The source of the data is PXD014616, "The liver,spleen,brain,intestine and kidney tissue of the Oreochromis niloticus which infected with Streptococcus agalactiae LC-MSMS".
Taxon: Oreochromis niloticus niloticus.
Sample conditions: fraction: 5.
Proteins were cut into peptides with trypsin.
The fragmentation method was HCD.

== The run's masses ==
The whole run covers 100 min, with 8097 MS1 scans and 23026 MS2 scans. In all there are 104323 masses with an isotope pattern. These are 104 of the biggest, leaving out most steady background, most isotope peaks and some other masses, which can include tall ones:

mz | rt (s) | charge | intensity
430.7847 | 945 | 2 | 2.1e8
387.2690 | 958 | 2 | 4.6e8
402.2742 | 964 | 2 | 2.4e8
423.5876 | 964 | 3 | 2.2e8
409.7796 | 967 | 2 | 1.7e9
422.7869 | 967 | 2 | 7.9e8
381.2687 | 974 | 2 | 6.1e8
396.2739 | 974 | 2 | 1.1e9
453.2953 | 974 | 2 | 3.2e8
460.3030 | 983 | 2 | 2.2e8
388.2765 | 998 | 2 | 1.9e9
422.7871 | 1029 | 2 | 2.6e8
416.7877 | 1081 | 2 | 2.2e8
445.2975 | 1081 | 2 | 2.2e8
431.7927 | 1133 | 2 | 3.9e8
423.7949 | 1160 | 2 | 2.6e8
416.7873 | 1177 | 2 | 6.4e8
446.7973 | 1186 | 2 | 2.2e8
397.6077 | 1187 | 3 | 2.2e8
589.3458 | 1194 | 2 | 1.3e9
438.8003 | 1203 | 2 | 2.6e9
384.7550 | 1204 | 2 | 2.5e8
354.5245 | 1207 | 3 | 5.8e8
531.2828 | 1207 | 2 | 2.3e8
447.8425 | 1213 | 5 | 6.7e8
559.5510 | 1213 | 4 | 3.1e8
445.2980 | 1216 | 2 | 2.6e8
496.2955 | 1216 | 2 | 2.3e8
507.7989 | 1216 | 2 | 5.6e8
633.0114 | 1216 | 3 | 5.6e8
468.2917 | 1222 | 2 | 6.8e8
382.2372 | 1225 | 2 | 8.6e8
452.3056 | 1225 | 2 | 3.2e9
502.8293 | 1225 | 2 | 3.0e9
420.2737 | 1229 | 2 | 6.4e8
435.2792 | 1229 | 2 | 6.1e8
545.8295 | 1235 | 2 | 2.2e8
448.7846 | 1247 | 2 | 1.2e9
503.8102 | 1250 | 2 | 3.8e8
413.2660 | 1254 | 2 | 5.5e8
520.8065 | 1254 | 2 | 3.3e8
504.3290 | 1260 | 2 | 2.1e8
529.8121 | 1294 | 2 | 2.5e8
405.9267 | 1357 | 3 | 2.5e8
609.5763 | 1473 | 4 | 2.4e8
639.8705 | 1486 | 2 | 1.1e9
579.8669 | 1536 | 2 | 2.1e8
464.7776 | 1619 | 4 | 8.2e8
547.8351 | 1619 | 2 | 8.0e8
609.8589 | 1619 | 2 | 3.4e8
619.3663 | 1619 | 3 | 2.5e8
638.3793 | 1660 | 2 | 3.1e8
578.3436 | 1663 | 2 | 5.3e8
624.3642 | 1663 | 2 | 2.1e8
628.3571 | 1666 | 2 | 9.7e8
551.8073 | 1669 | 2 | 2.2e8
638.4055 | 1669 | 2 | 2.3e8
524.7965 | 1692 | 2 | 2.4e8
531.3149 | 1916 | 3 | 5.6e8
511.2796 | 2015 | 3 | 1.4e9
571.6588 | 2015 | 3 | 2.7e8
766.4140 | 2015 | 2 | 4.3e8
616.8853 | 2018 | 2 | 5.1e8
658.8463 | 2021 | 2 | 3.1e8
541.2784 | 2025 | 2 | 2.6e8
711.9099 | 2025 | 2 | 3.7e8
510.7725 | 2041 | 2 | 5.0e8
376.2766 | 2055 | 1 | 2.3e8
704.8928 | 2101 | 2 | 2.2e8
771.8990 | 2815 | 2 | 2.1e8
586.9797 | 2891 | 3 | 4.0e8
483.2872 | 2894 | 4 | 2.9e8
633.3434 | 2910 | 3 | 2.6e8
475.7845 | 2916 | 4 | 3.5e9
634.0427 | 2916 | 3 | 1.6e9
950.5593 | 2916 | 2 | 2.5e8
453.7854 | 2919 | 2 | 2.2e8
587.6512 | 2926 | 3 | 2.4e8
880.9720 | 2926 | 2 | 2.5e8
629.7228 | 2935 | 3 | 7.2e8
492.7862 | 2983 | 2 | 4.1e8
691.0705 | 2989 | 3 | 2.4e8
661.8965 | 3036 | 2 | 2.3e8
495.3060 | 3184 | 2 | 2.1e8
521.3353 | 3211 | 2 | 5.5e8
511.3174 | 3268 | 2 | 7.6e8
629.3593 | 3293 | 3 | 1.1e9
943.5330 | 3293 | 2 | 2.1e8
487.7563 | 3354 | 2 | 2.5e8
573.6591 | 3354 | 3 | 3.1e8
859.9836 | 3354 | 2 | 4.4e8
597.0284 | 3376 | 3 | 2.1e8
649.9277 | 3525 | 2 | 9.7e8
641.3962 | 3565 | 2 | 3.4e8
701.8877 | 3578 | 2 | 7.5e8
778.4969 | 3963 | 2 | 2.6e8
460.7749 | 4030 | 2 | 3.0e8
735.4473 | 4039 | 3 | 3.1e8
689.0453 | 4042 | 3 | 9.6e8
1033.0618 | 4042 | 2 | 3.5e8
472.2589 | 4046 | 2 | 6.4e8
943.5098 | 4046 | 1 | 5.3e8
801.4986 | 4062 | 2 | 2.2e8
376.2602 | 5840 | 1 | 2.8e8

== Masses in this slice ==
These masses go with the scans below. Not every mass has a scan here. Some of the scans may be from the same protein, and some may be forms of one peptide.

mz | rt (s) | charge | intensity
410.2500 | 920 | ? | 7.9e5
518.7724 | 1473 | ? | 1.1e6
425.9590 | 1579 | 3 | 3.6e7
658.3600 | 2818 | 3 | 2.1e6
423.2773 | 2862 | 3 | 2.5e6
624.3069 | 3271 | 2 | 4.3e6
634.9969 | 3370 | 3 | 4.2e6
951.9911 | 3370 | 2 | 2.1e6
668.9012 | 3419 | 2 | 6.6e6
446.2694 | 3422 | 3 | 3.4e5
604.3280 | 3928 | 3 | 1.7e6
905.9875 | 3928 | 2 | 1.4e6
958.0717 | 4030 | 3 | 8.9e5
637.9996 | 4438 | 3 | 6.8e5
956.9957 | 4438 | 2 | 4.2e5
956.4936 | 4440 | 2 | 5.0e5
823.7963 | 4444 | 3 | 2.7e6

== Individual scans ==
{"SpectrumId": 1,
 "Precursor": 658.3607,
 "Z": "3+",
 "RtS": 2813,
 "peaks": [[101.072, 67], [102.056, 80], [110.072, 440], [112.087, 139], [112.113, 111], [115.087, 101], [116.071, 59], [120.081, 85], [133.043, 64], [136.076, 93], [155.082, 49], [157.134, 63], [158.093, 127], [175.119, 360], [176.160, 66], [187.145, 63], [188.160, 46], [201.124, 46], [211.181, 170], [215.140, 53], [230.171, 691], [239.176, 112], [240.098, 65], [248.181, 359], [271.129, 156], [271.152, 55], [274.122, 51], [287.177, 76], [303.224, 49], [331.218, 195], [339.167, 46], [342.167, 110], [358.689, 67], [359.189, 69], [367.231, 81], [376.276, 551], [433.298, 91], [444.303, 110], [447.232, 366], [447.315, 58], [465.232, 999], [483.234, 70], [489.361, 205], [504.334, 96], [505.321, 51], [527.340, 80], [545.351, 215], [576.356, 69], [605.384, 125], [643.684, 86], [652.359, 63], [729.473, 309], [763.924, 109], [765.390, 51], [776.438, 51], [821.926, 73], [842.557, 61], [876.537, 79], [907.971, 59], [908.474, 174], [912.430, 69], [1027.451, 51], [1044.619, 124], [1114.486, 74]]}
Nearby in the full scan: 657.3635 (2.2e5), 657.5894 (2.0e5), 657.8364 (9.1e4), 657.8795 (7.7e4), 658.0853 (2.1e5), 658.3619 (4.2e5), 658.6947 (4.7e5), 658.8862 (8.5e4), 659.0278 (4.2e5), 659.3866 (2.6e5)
Peptide: [+229.1629]-TITIALSDGGRPDNTGR - 0.99
Source protein: Alanine--tRNA ligase (AARS1, A0A669C6C7)
Explained peaks: immonium R-NH3 = 112.087 | y1-NH3 = 158.093 | y1 = 175.119 | tag ion = 230.171 | int. GGR = 271.152 | a1 = 303.224 | b1 = 331.218 | b2 = 444.303 | y4 = 447.232 | y9^2+ = 465.232 | int. RPDN = 483.234 | b3-H2O = 527.340 | b3 = 545.351 | p-H2O^3+ = 652.359 | b5 = 729.473 | b13^2+ = 763.924 | y15^2+ = 765.390 | y16^2+ = 821.926 | b6 = 842.557 | y9-NH3 = 912.430 | y10-NH3 = 1027.451 | b8 = 1044.619 | y11-NH3 = 1114.486

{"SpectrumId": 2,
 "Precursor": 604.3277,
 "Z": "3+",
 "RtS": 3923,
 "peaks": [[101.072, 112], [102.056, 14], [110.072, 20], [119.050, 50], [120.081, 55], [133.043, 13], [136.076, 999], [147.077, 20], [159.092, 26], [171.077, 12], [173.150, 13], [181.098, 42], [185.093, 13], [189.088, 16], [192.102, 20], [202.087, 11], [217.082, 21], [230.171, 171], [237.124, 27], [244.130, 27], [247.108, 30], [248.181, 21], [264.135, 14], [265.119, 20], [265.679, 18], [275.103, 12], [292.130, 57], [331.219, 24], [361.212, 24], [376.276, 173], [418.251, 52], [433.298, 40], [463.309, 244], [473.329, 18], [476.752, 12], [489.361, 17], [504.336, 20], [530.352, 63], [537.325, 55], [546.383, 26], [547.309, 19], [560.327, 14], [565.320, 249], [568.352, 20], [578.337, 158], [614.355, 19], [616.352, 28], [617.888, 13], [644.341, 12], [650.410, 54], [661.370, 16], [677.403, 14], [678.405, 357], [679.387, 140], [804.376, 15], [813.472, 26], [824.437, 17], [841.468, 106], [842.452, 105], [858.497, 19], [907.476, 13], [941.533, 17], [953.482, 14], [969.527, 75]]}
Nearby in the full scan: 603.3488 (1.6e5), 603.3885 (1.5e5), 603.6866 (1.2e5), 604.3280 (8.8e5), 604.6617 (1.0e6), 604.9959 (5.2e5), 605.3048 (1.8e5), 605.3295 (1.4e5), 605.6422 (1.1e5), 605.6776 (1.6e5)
Peptide: [+229.1629]-TSFLYQYTDSK[+229.1629] - 0.99
Source protein: small monomeric GTPase (RAB27A, A0A669AWD1)
Explained peaks: immonium Q = 101.072 | immonium F = 120.081 | immonium Y = 136.076 | int. TD-CO = 189.088 | int. TD = 217.082 | tag ion = 230.171 | int. YT-CO = 237.124 | int. YT-H2O = 247.108 | int. YQ-CO = 264.135 | int. YT = 265.119 | int. YQ = 292.130 | b1 = 331.219 | y1 = 376.276 | b2 = 418.251 | y2 = 463.309 | y6-H2O^2+ = 476.752 | a3 = 537.325 | b3-H2O = 547.309 | y3-H2O = 560.327 | b3 = 565.320 | y3 = 578.337 | a4 = 650.410 | y4-H2O = 661.370 | b4 = 678.405 | y4 = 679.387 | a5 = 813.472 | y5-H2O = 824.437 | b5 = 841.468 | y5 = 842.452 | a6 = 941.533 | y6-NH3 = 953.482 | b6 = 969.527

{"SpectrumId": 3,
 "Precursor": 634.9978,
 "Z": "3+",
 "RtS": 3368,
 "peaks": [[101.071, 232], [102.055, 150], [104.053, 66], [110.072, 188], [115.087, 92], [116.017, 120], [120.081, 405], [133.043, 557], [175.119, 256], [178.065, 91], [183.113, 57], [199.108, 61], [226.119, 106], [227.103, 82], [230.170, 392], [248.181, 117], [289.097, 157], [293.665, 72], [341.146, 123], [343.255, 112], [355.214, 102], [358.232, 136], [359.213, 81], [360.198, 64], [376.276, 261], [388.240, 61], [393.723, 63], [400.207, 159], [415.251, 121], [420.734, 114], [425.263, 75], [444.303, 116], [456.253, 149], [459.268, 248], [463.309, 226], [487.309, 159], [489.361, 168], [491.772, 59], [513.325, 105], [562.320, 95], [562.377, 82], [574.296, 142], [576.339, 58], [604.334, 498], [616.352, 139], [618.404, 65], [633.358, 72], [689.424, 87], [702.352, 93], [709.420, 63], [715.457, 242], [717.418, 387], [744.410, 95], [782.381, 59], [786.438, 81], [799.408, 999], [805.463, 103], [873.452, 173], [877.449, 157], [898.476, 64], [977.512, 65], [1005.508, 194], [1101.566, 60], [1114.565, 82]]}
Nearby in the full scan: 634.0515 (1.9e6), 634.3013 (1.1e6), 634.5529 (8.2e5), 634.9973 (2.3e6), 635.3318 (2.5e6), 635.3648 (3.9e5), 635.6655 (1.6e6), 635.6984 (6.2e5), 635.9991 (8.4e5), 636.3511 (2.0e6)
Peptide: [+229.1629]-ITC[+57.0215]LC[+57.0215]QVPQDVANR - 0.99
Source protein: Alanine--tRNA ligase (AARS1, A0A669C6C7)
Explained peaks: immonium Q = 101.071 | immonium C(cam) = 133.043 | y1 = 175.119 | tag ion = 230.170 | int. PQD = 341.146 | b1 = 343.255 | y3 = 360.198 | y7^2+ = 400.207 | b2 = 444.303 | y4 = 459.268 | y5 = 574.296 | a3 = 576.339 | b3 = 604.334 | a4 = 689.424 | y6 = 702.352 | b4 = 717.418 | y7-NH3 = 782.381 | y7 = 799.408 | b5 = 877.449 | y8 = 898.476 | a6 = 977.512 | b6 = 1005.508

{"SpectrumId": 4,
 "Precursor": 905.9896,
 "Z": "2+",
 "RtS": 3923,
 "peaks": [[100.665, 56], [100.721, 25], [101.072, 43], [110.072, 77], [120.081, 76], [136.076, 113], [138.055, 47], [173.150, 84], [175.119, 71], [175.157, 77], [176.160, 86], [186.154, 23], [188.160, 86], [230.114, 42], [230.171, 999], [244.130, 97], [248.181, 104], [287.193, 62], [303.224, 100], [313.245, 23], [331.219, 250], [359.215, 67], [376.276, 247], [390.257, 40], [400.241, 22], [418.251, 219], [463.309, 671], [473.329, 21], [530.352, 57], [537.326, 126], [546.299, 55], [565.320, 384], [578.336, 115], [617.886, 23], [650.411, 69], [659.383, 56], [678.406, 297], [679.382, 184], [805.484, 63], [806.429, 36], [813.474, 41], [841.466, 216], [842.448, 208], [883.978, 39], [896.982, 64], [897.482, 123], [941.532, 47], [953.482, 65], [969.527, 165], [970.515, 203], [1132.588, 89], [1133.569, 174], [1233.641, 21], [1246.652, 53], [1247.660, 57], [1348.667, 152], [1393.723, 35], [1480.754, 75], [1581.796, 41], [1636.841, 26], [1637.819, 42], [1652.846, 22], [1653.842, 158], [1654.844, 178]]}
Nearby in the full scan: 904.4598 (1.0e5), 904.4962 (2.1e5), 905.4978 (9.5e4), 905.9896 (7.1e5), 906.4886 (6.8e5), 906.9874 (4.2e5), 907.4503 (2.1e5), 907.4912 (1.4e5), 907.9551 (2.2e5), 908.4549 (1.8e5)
Same neutral mass as scan 2, at another charge and at about the same time. Shared peaks include scan 2's b4, b5, b6, y1, y2, y3, y4 and y5.
Peptide: [+229.1629]-TSFLYQYTDSK[+229.1629] - 0.99
Source protein: small monomeric GTPase (RAB27A, A0A669AWD1)
Explained peaks: immonium Q = 101.072 | immonium F = 120.081 | immonium Y = 136.076 | tag ion = 230.171 | a1 = 303.224 | b1 = 331.219 | y1 = 376.276 | a2 = 390.257 | b2-H2O = 400.241 | b2 = 418.251 | y2 = 463.309 | a3 = 537.326 | b3 = 565.320 | y3 = 578.336 | a4 = 650.411 | b4 = 678.406 | y4 = 679.382 | a5 = 813.474 | b5 = 841.466 | y5 = 842.448 | p-H2O^2+ = 896.982 | p-NH3^2+ = 897.482 | a6 = 941.532 | y6-NH3 = 953.482 | b6 = 969.527 | y6 = 970.515 | b7 = 1132.588 | y7 = 1133.569 | b8 = 1233.641 | y8 = 1246.652 | y8 M+1 = 1247.660 | b9 = 1348.667 | y9 = 1393.723 | y10 = 1480.754

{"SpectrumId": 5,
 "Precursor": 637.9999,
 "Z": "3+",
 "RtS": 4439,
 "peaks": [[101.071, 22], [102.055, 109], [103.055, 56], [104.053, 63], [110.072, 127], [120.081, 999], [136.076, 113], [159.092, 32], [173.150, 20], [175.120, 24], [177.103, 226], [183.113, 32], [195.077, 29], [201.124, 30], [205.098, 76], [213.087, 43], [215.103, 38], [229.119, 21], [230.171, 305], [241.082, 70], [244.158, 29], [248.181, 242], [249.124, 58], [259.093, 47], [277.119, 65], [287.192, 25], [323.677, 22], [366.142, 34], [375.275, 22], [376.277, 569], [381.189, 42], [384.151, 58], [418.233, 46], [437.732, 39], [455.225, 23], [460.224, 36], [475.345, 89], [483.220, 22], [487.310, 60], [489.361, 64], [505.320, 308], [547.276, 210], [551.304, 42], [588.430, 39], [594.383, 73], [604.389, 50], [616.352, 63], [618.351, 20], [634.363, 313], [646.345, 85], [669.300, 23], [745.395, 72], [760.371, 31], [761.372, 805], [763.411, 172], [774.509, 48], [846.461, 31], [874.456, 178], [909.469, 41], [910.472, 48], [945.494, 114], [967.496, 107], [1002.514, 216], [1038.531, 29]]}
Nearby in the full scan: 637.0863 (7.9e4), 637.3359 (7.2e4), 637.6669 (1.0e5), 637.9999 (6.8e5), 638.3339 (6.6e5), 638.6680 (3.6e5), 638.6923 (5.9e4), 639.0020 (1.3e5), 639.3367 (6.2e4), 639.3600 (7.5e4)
Peptide: [+229.1629]-GMEVDLAGFEEEK[+229.1629] - 0.99
Source protein: Alanine--tRNA ligase (AARS1, A0A669C6C7)
Explained peaks: immonium E = 102.055 | immonium M = 104.053 | immonium F = 120.081 | int. GF-CO = 177.103 | int. EV-CO = 201.124 | int. GF = 205.098 | int. VD = 215.103 | int. EV = 229.119 | tag ion = 230.171 | int. EE-H2O = 241.082 | y2-H2O^2+ = 244.158 | int. FE-CO = 249.124 | int. EE = 259.093 | int. FE = 277.119 | b1 = 287.192 | y1 = 376.277 | b2 = 418.233 | y2-H2O = 487.310 | y2 = 505.320 | b3 = 547.276 | y3-H2O = 616.352 | a4 = 618.351 | y3 = 634.363 | b4 = 646.345 | y4-H2O = 745.395 | b5 = 761.372 | y4 = 763.411 | a6 = 846.461 | b6 = 874.456 | y5 = 910.472 | b7 = 945.494 | y6 = 967.496 | b8 = 1002.514 | y7 = 1038.531

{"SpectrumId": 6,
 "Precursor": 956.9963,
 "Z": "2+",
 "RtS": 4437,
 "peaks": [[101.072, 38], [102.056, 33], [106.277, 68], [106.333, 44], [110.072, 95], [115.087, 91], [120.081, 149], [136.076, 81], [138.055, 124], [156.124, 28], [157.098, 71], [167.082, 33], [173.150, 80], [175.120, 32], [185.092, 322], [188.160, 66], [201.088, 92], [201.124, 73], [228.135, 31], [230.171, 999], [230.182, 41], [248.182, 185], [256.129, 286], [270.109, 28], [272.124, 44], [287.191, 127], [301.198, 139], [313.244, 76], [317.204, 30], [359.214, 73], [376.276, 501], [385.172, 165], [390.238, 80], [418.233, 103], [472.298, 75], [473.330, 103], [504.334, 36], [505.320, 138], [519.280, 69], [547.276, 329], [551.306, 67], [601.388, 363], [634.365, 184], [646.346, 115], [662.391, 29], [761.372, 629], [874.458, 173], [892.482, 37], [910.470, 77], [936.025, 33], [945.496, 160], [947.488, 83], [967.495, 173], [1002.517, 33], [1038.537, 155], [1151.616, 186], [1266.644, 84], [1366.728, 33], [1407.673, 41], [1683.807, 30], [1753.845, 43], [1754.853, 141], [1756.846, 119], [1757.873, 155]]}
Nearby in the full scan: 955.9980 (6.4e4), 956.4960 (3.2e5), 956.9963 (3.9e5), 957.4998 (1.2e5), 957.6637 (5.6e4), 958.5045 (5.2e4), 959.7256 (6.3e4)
Peptide: [+229.1629]-GMEVDLAGFEEEK[+229.1629] picked at isotope +1 - 0.99
Source protein: Alanine--tRNA ligase (AARS1, A0A669C6C7)
Explained peaks: immonium E = 102.056 | immonium F = 120.081 | tag ion = 230.171 | b1 = 287.191 | y1 = 376.276 | a2 = 390.238 | b2 = 418.233 | y2 = 505.320 | a3 = 519.280 | b3 = 547.276 | y3 = 634.365 | b4 = 646.346 | b5 = 761.372 | b6 = 874.458 | y5 = 910.470 | b7 = 945.496 | p-H2O^2+ = 947.488 | y6 = 967.495 | b8 = 1002.517 | y7 = 1038.537 | y8 = 1151.616 | y9 = 1266.644 | b11 = 1407.673

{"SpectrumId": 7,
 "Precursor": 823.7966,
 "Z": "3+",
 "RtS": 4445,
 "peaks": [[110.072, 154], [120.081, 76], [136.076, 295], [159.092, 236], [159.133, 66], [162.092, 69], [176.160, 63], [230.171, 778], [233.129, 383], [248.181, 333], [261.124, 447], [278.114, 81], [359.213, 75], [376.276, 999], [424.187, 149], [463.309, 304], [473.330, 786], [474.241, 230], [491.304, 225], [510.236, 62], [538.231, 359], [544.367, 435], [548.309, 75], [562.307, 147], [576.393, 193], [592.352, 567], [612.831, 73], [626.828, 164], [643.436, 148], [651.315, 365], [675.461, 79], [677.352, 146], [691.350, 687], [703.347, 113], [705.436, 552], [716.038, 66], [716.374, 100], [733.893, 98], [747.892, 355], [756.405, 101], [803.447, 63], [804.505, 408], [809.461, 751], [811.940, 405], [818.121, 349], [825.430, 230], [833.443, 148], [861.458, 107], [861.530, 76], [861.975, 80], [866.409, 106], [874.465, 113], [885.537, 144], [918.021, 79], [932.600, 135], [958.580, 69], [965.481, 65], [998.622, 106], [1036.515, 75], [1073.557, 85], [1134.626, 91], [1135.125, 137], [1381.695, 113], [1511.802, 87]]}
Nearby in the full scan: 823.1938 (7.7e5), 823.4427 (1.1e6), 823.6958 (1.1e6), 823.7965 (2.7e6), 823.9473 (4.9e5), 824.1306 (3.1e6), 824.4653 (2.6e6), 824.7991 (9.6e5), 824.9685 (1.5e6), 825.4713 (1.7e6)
Peptide: [+229.1629]-EDK[+229.1629]YEEEIK[+229.1629]VLNDR picked at isotope +2 - 0.55; else other - 0.45
Source protein: Tropomyosin alpha-1 chain (TPM4, I3KQJ0), if the peptide is right
Explained peaks: immonium Y = 136.076 | tag ion = 230.171 | b1 = 359.213 | b2 = 474.241 | b5^2+ = 562.307 | b6^2+ = 626.828 | b7^2+ = 691.350 | b8^2+ = 747.892 | b7 = 1381.695

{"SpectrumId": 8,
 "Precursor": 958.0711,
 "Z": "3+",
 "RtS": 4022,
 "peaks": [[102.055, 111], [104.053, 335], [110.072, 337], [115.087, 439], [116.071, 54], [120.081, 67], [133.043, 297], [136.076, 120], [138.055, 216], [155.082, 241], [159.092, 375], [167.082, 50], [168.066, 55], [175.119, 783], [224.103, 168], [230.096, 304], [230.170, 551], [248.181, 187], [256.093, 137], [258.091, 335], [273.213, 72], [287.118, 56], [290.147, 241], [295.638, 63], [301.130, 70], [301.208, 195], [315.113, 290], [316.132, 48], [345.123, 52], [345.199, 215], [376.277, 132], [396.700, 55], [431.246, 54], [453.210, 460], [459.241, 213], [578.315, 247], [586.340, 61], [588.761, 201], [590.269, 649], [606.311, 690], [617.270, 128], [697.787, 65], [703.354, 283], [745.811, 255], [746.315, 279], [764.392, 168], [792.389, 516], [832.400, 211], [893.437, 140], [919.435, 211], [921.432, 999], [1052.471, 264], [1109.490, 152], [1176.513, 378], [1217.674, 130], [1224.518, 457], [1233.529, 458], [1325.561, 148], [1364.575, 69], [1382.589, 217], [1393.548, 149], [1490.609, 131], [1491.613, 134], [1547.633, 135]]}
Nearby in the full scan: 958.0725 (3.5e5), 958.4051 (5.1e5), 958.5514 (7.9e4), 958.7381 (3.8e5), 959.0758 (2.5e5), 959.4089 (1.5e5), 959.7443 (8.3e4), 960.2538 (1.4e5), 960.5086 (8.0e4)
Peptide: [+229.1629]-DNFWEMGDTGPC[+57.0215]GPC[+57.0215]SEIHYDR - 0.99
Source protein: Alanine--tRNA ligase (AARS1, A0A669C6C7)
Explained peaks: immonium E = 102.055 | immonium M = 104.053 | immonium H = 110.072 | immonium F = 120.081 | immonium C(cam) = 133.043 | immonium Y = 136.076 | int. GP = 155.082 | immonium W = 159.092 | y1 = 175.119 | int. PC[+57.0215]-CO = 230.096 | tag ion = 230.170 | int. PC[+57.0215] = 258.091 | y2 = 290.147 | y4^2+ = 295.638 | int. HY = 301.130 | int. GPC[+57.0215] = 315.113 | int. WE = 316.132 | int. PC[+57.0215]S = 345.123 | b1 = 345.199 | a2 = 431.246 | y3 = 453.210 | b2 = 459.241 | a3 = 578.315 | y9^2+ = 588.761 | y4 = 590.269 | b3 = 606.311 | y10^2+ = 617.270 | y5 = 703.354 | y12^2+ = 745.811 | y12^2+ M+1 = 746.315 | a4 = 764.392 | b4 = 792.389 | y6 = 832.400 | a5 = 893.437 | y7 = 919.435 | b5 = 921.432 | b6 = 1052.471 | b7 = 1109.490 | y9 = 1176.513 | b8 = 1224.518 | y10 = 1233.529 | b9 = 1325.561 | b10-H2O = 1364.575 | b10 = 1382.589 | y12 = 1490.609 | y12 M+1 = 1491.613 | y13 = 1547.633

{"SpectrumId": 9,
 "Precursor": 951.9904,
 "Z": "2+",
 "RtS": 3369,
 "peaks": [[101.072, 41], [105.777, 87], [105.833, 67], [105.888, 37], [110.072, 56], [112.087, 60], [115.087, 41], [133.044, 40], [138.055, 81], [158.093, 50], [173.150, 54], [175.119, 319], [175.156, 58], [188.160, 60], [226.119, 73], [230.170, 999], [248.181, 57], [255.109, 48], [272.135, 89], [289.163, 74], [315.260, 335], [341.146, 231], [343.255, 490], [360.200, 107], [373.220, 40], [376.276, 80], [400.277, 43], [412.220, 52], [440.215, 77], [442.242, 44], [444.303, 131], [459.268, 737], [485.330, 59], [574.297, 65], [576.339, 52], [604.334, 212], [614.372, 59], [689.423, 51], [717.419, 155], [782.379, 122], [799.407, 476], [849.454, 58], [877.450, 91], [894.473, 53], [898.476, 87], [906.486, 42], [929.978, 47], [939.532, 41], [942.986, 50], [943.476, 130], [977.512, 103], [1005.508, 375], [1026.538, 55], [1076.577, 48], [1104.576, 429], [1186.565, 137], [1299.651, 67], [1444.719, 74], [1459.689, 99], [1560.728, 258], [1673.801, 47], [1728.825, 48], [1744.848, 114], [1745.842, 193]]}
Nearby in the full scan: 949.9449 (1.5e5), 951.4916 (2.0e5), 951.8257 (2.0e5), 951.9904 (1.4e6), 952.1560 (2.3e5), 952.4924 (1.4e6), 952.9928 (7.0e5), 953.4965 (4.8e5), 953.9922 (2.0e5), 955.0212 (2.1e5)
The same neutral mass as scan 3, in a different charge state and at about the same time. Shared peaks include scan 3's b5, b6, y1, y3, y4, y5, y7 and y8.
Peptide: [+229.1629]-ITC[+57.0215]LC[+57.0215]QVPQDVANR - 0.99
Source protein: Alanine--tRNA ligase (AARS1, A0A669C6C7)
Explained peaks: immonium Q = 101.072 | immonium R-NH3 = 112.087 | immonium C(cam) = 133.044 | y1-NH3 = 158.093 | y1 = 175.119 | int. PQ = 226.119 | tag ion = 230.170 | y2-NH3 = 272.135 | y2 = 289.163 | a1 = 315.260 | int. PQD = 341.146 | b1 = 343.255 | y3 = 360.200 | int. VPQD = 440.215 | y4-NH3 = 442.242 | b2 = 444.303 | y4 = 459.268 | y5 = 574.297 | a3 = 576.339 | b3 = 604.334 | a4 = 689.423 | b4 = 717.419 | y7-NH3 = 782.379 | y7 = 799.407 | a5 = 849.454 | b5 = 877.450 | y8 = 898.476 | p-H2O^2+ = 942.986 | p-NH3^2+ = 943.476 | a6 = 977.512 | b6 = 1005.508 | y9 = 1026.538 | a7 = 1076.577 | b7 = 1104.576 | y10 = 1186.565 | y11 = 1299.651 | b10 = 1444.719 | y12 = 1459.689 | y13 = 1560.728

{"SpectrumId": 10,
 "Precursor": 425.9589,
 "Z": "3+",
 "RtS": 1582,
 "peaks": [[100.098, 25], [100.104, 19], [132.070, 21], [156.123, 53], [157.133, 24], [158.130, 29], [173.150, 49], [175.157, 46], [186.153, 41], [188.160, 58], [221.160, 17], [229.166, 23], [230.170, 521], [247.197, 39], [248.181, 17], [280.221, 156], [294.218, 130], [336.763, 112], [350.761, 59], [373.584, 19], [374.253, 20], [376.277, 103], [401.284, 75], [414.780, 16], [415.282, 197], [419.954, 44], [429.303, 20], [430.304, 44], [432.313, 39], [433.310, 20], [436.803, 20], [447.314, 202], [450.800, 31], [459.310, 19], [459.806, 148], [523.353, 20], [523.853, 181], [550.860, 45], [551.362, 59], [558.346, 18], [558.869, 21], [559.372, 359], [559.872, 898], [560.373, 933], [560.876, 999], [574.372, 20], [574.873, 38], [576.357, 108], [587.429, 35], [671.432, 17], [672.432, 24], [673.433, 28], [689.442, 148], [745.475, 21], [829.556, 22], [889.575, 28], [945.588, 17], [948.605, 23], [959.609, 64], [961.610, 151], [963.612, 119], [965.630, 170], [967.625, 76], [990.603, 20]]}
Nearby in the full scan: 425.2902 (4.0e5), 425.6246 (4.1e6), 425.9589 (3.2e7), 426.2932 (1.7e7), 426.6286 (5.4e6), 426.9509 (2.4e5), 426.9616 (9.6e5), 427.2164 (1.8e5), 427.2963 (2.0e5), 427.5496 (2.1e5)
Peptide: none found

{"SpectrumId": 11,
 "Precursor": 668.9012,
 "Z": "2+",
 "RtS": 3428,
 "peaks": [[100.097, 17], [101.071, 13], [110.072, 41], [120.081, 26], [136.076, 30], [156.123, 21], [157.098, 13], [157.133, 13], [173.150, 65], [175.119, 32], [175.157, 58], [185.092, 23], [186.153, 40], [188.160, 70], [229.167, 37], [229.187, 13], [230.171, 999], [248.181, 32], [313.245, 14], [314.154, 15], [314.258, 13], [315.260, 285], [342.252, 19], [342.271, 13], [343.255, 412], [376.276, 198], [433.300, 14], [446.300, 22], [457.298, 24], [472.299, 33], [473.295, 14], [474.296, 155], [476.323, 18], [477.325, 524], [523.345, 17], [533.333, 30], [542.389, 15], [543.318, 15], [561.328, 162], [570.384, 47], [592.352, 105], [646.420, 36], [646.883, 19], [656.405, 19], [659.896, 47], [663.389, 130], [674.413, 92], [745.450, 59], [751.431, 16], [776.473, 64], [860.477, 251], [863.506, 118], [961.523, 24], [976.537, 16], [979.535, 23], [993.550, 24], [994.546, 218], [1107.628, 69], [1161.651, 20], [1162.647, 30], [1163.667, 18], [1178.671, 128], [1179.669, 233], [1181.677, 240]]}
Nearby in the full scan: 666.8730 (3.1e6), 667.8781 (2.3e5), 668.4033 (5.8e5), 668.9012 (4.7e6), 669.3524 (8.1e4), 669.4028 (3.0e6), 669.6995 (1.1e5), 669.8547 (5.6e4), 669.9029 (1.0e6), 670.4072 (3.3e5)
Peptide: [+229.1629]-IMSLADTK[+229.1629] - 0.99
Source protein: Alanine--tRNA ligase (AARS1, A0A669C6C7)
Explained peaks: tag ion = 230.171 | a1 = 315.260 | b1 = 343.255 | y1 = 376.276 | a2 = 446.300 | b2 = 474.296 | y2 = 477.325 | a3 = 533.333 | b3-H2O = 543.318 | b3 = 561.328 | y3 = 592.352 | a4 = 646.420 | b4-H2O = 656.405 | p-H2O^2+ = 659.896 | y4 = 663.389 | b4 = 674.413 | b5 = 745.450 | y5 = 776.473 | b6 = 860.477 | y6 = 863.506 | b7 = 961.523 | y7-H2O = 976.537 | y7 = 994.546

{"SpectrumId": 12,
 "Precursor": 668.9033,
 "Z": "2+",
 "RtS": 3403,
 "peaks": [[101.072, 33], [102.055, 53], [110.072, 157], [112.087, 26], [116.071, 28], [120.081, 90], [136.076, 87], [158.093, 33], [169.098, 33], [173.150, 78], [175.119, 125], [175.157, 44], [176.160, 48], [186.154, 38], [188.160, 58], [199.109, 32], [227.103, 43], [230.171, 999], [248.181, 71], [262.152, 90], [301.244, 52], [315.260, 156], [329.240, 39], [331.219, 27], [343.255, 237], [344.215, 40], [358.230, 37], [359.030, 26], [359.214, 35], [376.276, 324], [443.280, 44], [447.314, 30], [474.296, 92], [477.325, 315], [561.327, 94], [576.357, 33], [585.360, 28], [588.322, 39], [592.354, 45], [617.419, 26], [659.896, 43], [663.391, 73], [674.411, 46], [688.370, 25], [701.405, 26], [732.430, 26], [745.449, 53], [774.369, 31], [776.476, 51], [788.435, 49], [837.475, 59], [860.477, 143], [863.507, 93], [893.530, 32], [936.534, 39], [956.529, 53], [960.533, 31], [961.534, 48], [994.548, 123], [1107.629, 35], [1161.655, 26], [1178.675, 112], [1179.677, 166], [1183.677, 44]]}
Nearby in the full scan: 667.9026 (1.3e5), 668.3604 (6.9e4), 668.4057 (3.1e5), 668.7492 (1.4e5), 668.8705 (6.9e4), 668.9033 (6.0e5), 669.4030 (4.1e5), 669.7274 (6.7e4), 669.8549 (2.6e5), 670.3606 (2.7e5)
Same precursor as scan 11 and at about the same time. The peaks in common include that scan's b7, y1, y2, y3, y4, y5, y6 and y7.
Peptide: [+229.1629]-IMSLADTK[+229.1629] - 0.99
Source protein: Alanine--tRNA ligase (AARS1, A0A669C6C7)
Explained peaks: tag ion = 230.171 | a1 = 315.260 | b1 = 343.255 | y1 = 376.276 | b2 = 474.296 | y2 = 477.325 | b3 = 561.327 | y3 = 592.354 | p-H2O^2+ = 659.896 | y4 = 663.391 | b4 = 674.411 | b5 = 745.449 | y5 = 776.476 | b6 = 860.477 | y6 = 863.507 | b7 = 961.534 | y7 = 994.548

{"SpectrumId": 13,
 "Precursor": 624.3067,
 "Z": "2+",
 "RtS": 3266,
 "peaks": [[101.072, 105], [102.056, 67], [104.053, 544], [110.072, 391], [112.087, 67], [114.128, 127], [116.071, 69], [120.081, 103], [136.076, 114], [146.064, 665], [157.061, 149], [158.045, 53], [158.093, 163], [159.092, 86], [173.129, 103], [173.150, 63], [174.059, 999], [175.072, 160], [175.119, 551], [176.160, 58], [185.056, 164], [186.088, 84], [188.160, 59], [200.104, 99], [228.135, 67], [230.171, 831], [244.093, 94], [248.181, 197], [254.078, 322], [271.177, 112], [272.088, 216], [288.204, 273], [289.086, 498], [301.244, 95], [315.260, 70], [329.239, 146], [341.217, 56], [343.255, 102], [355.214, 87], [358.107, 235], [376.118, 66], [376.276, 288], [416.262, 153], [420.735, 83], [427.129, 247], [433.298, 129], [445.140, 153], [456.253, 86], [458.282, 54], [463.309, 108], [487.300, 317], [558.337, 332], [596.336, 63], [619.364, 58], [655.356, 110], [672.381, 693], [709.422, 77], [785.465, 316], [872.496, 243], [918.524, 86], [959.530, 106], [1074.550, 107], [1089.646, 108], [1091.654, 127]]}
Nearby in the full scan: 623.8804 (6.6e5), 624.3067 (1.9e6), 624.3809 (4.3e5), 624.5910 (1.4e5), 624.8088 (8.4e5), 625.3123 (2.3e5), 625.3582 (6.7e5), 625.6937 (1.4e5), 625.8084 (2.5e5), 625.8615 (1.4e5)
Peptide: [+42.0106]-MDSSLNAAQIR - 0.99
Source protein: Alanine--tRNA ligase (AARS1, A0A669C6C7)
Explained peaks: immonium Q = 101.072 | immonium M = 104.053 | immonium R-NH3 = 112.087 | a1 = 146.064 | int. SS-H2O = 157.061 | y1-NH3 = 158.093 | b1 = 174.059 | int. SS = 175.072 | y1 = 175.119 | int. NA = 186.088 | int. AQ = 200.104 | int. LN = 228.135 | y2-NH3 = 271.177 | y2 = 288.204 | b2 = 289.086 | b3-H2O = 358.107 | b3 = 376.118 | y3 = 416.262 | b4-H2O = 445.140 | y4 = 487.300 | y5 = 558.337 | y6-NH3 = 655.356 | y6 = 672.381 | y7 = 785.465 | y8 = 872.496 | y9 = 959.530 | y10 = 1074.550

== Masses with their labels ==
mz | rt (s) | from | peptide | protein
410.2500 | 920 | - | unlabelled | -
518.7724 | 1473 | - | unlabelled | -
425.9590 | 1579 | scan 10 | unlabelled | -
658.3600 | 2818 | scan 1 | [+229.1629]-TITIALSDGGRPDNTGR | AARS1
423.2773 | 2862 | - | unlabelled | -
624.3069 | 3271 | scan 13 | [+42.0106]-MDSSLNAAQIR | AARS1
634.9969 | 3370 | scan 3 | [+229.1629]-ITC[+57.0215]LC[+57.0215]QVPQDVANR | AARS1
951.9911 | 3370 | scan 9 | [+229.1629]-ITC[+57.0215]LC[+57.0215]QVPQDVANR | AARS1
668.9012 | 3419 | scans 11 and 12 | [+229.1629]-IMSLADTK[+229.1629] | AARS1
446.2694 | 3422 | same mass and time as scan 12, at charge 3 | [+229.1629]-IMSLADTK[+229.1629] | AARS1
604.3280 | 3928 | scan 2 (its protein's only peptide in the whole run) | [+229.1629]-TSFLYQYTDSK[+229.1629] | RAB27A (rests on one peptide)
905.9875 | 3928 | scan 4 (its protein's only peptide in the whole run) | [+229.1629]-TSFLYQYTDSK[+229.1629] | RAB27A (rests on one peptide)
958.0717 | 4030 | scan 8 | [+229.1629]-DNFWEMGDTGPC[+57.0215]GPC[+57.0215]SEIHYDR | AARS1
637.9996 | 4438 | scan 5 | [+229.1629]-GMEVDLAGFEEEK[+229.1629] | AARS1
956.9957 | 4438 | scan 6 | [+229.1629]-GMEVDLAGFEEEK[+229.1629] picked at isotope +1 | AARS1
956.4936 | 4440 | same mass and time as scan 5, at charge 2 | [+229.1629]-GMEVDLAGFEEEK[+229.1629] | AARS1
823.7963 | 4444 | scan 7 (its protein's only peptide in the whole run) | [+229.1629]-EDK[+229.1629]YEEEIK[+229.1629]VLNDR picked at isotope +2 (uncertain) | TPM4, if the peptide is right (rests on one peptide)

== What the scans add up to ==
- Scans 1, 3, 5, 6, 8, 9, 11, 12 and 13: 6 peptides of Alanine--tRNA ligase (AARS1, A0A669C6C7). These scans cover residues 9-19, 181-202, 312-328, 405-412, 441-453 and 907-920 of its 974 residues.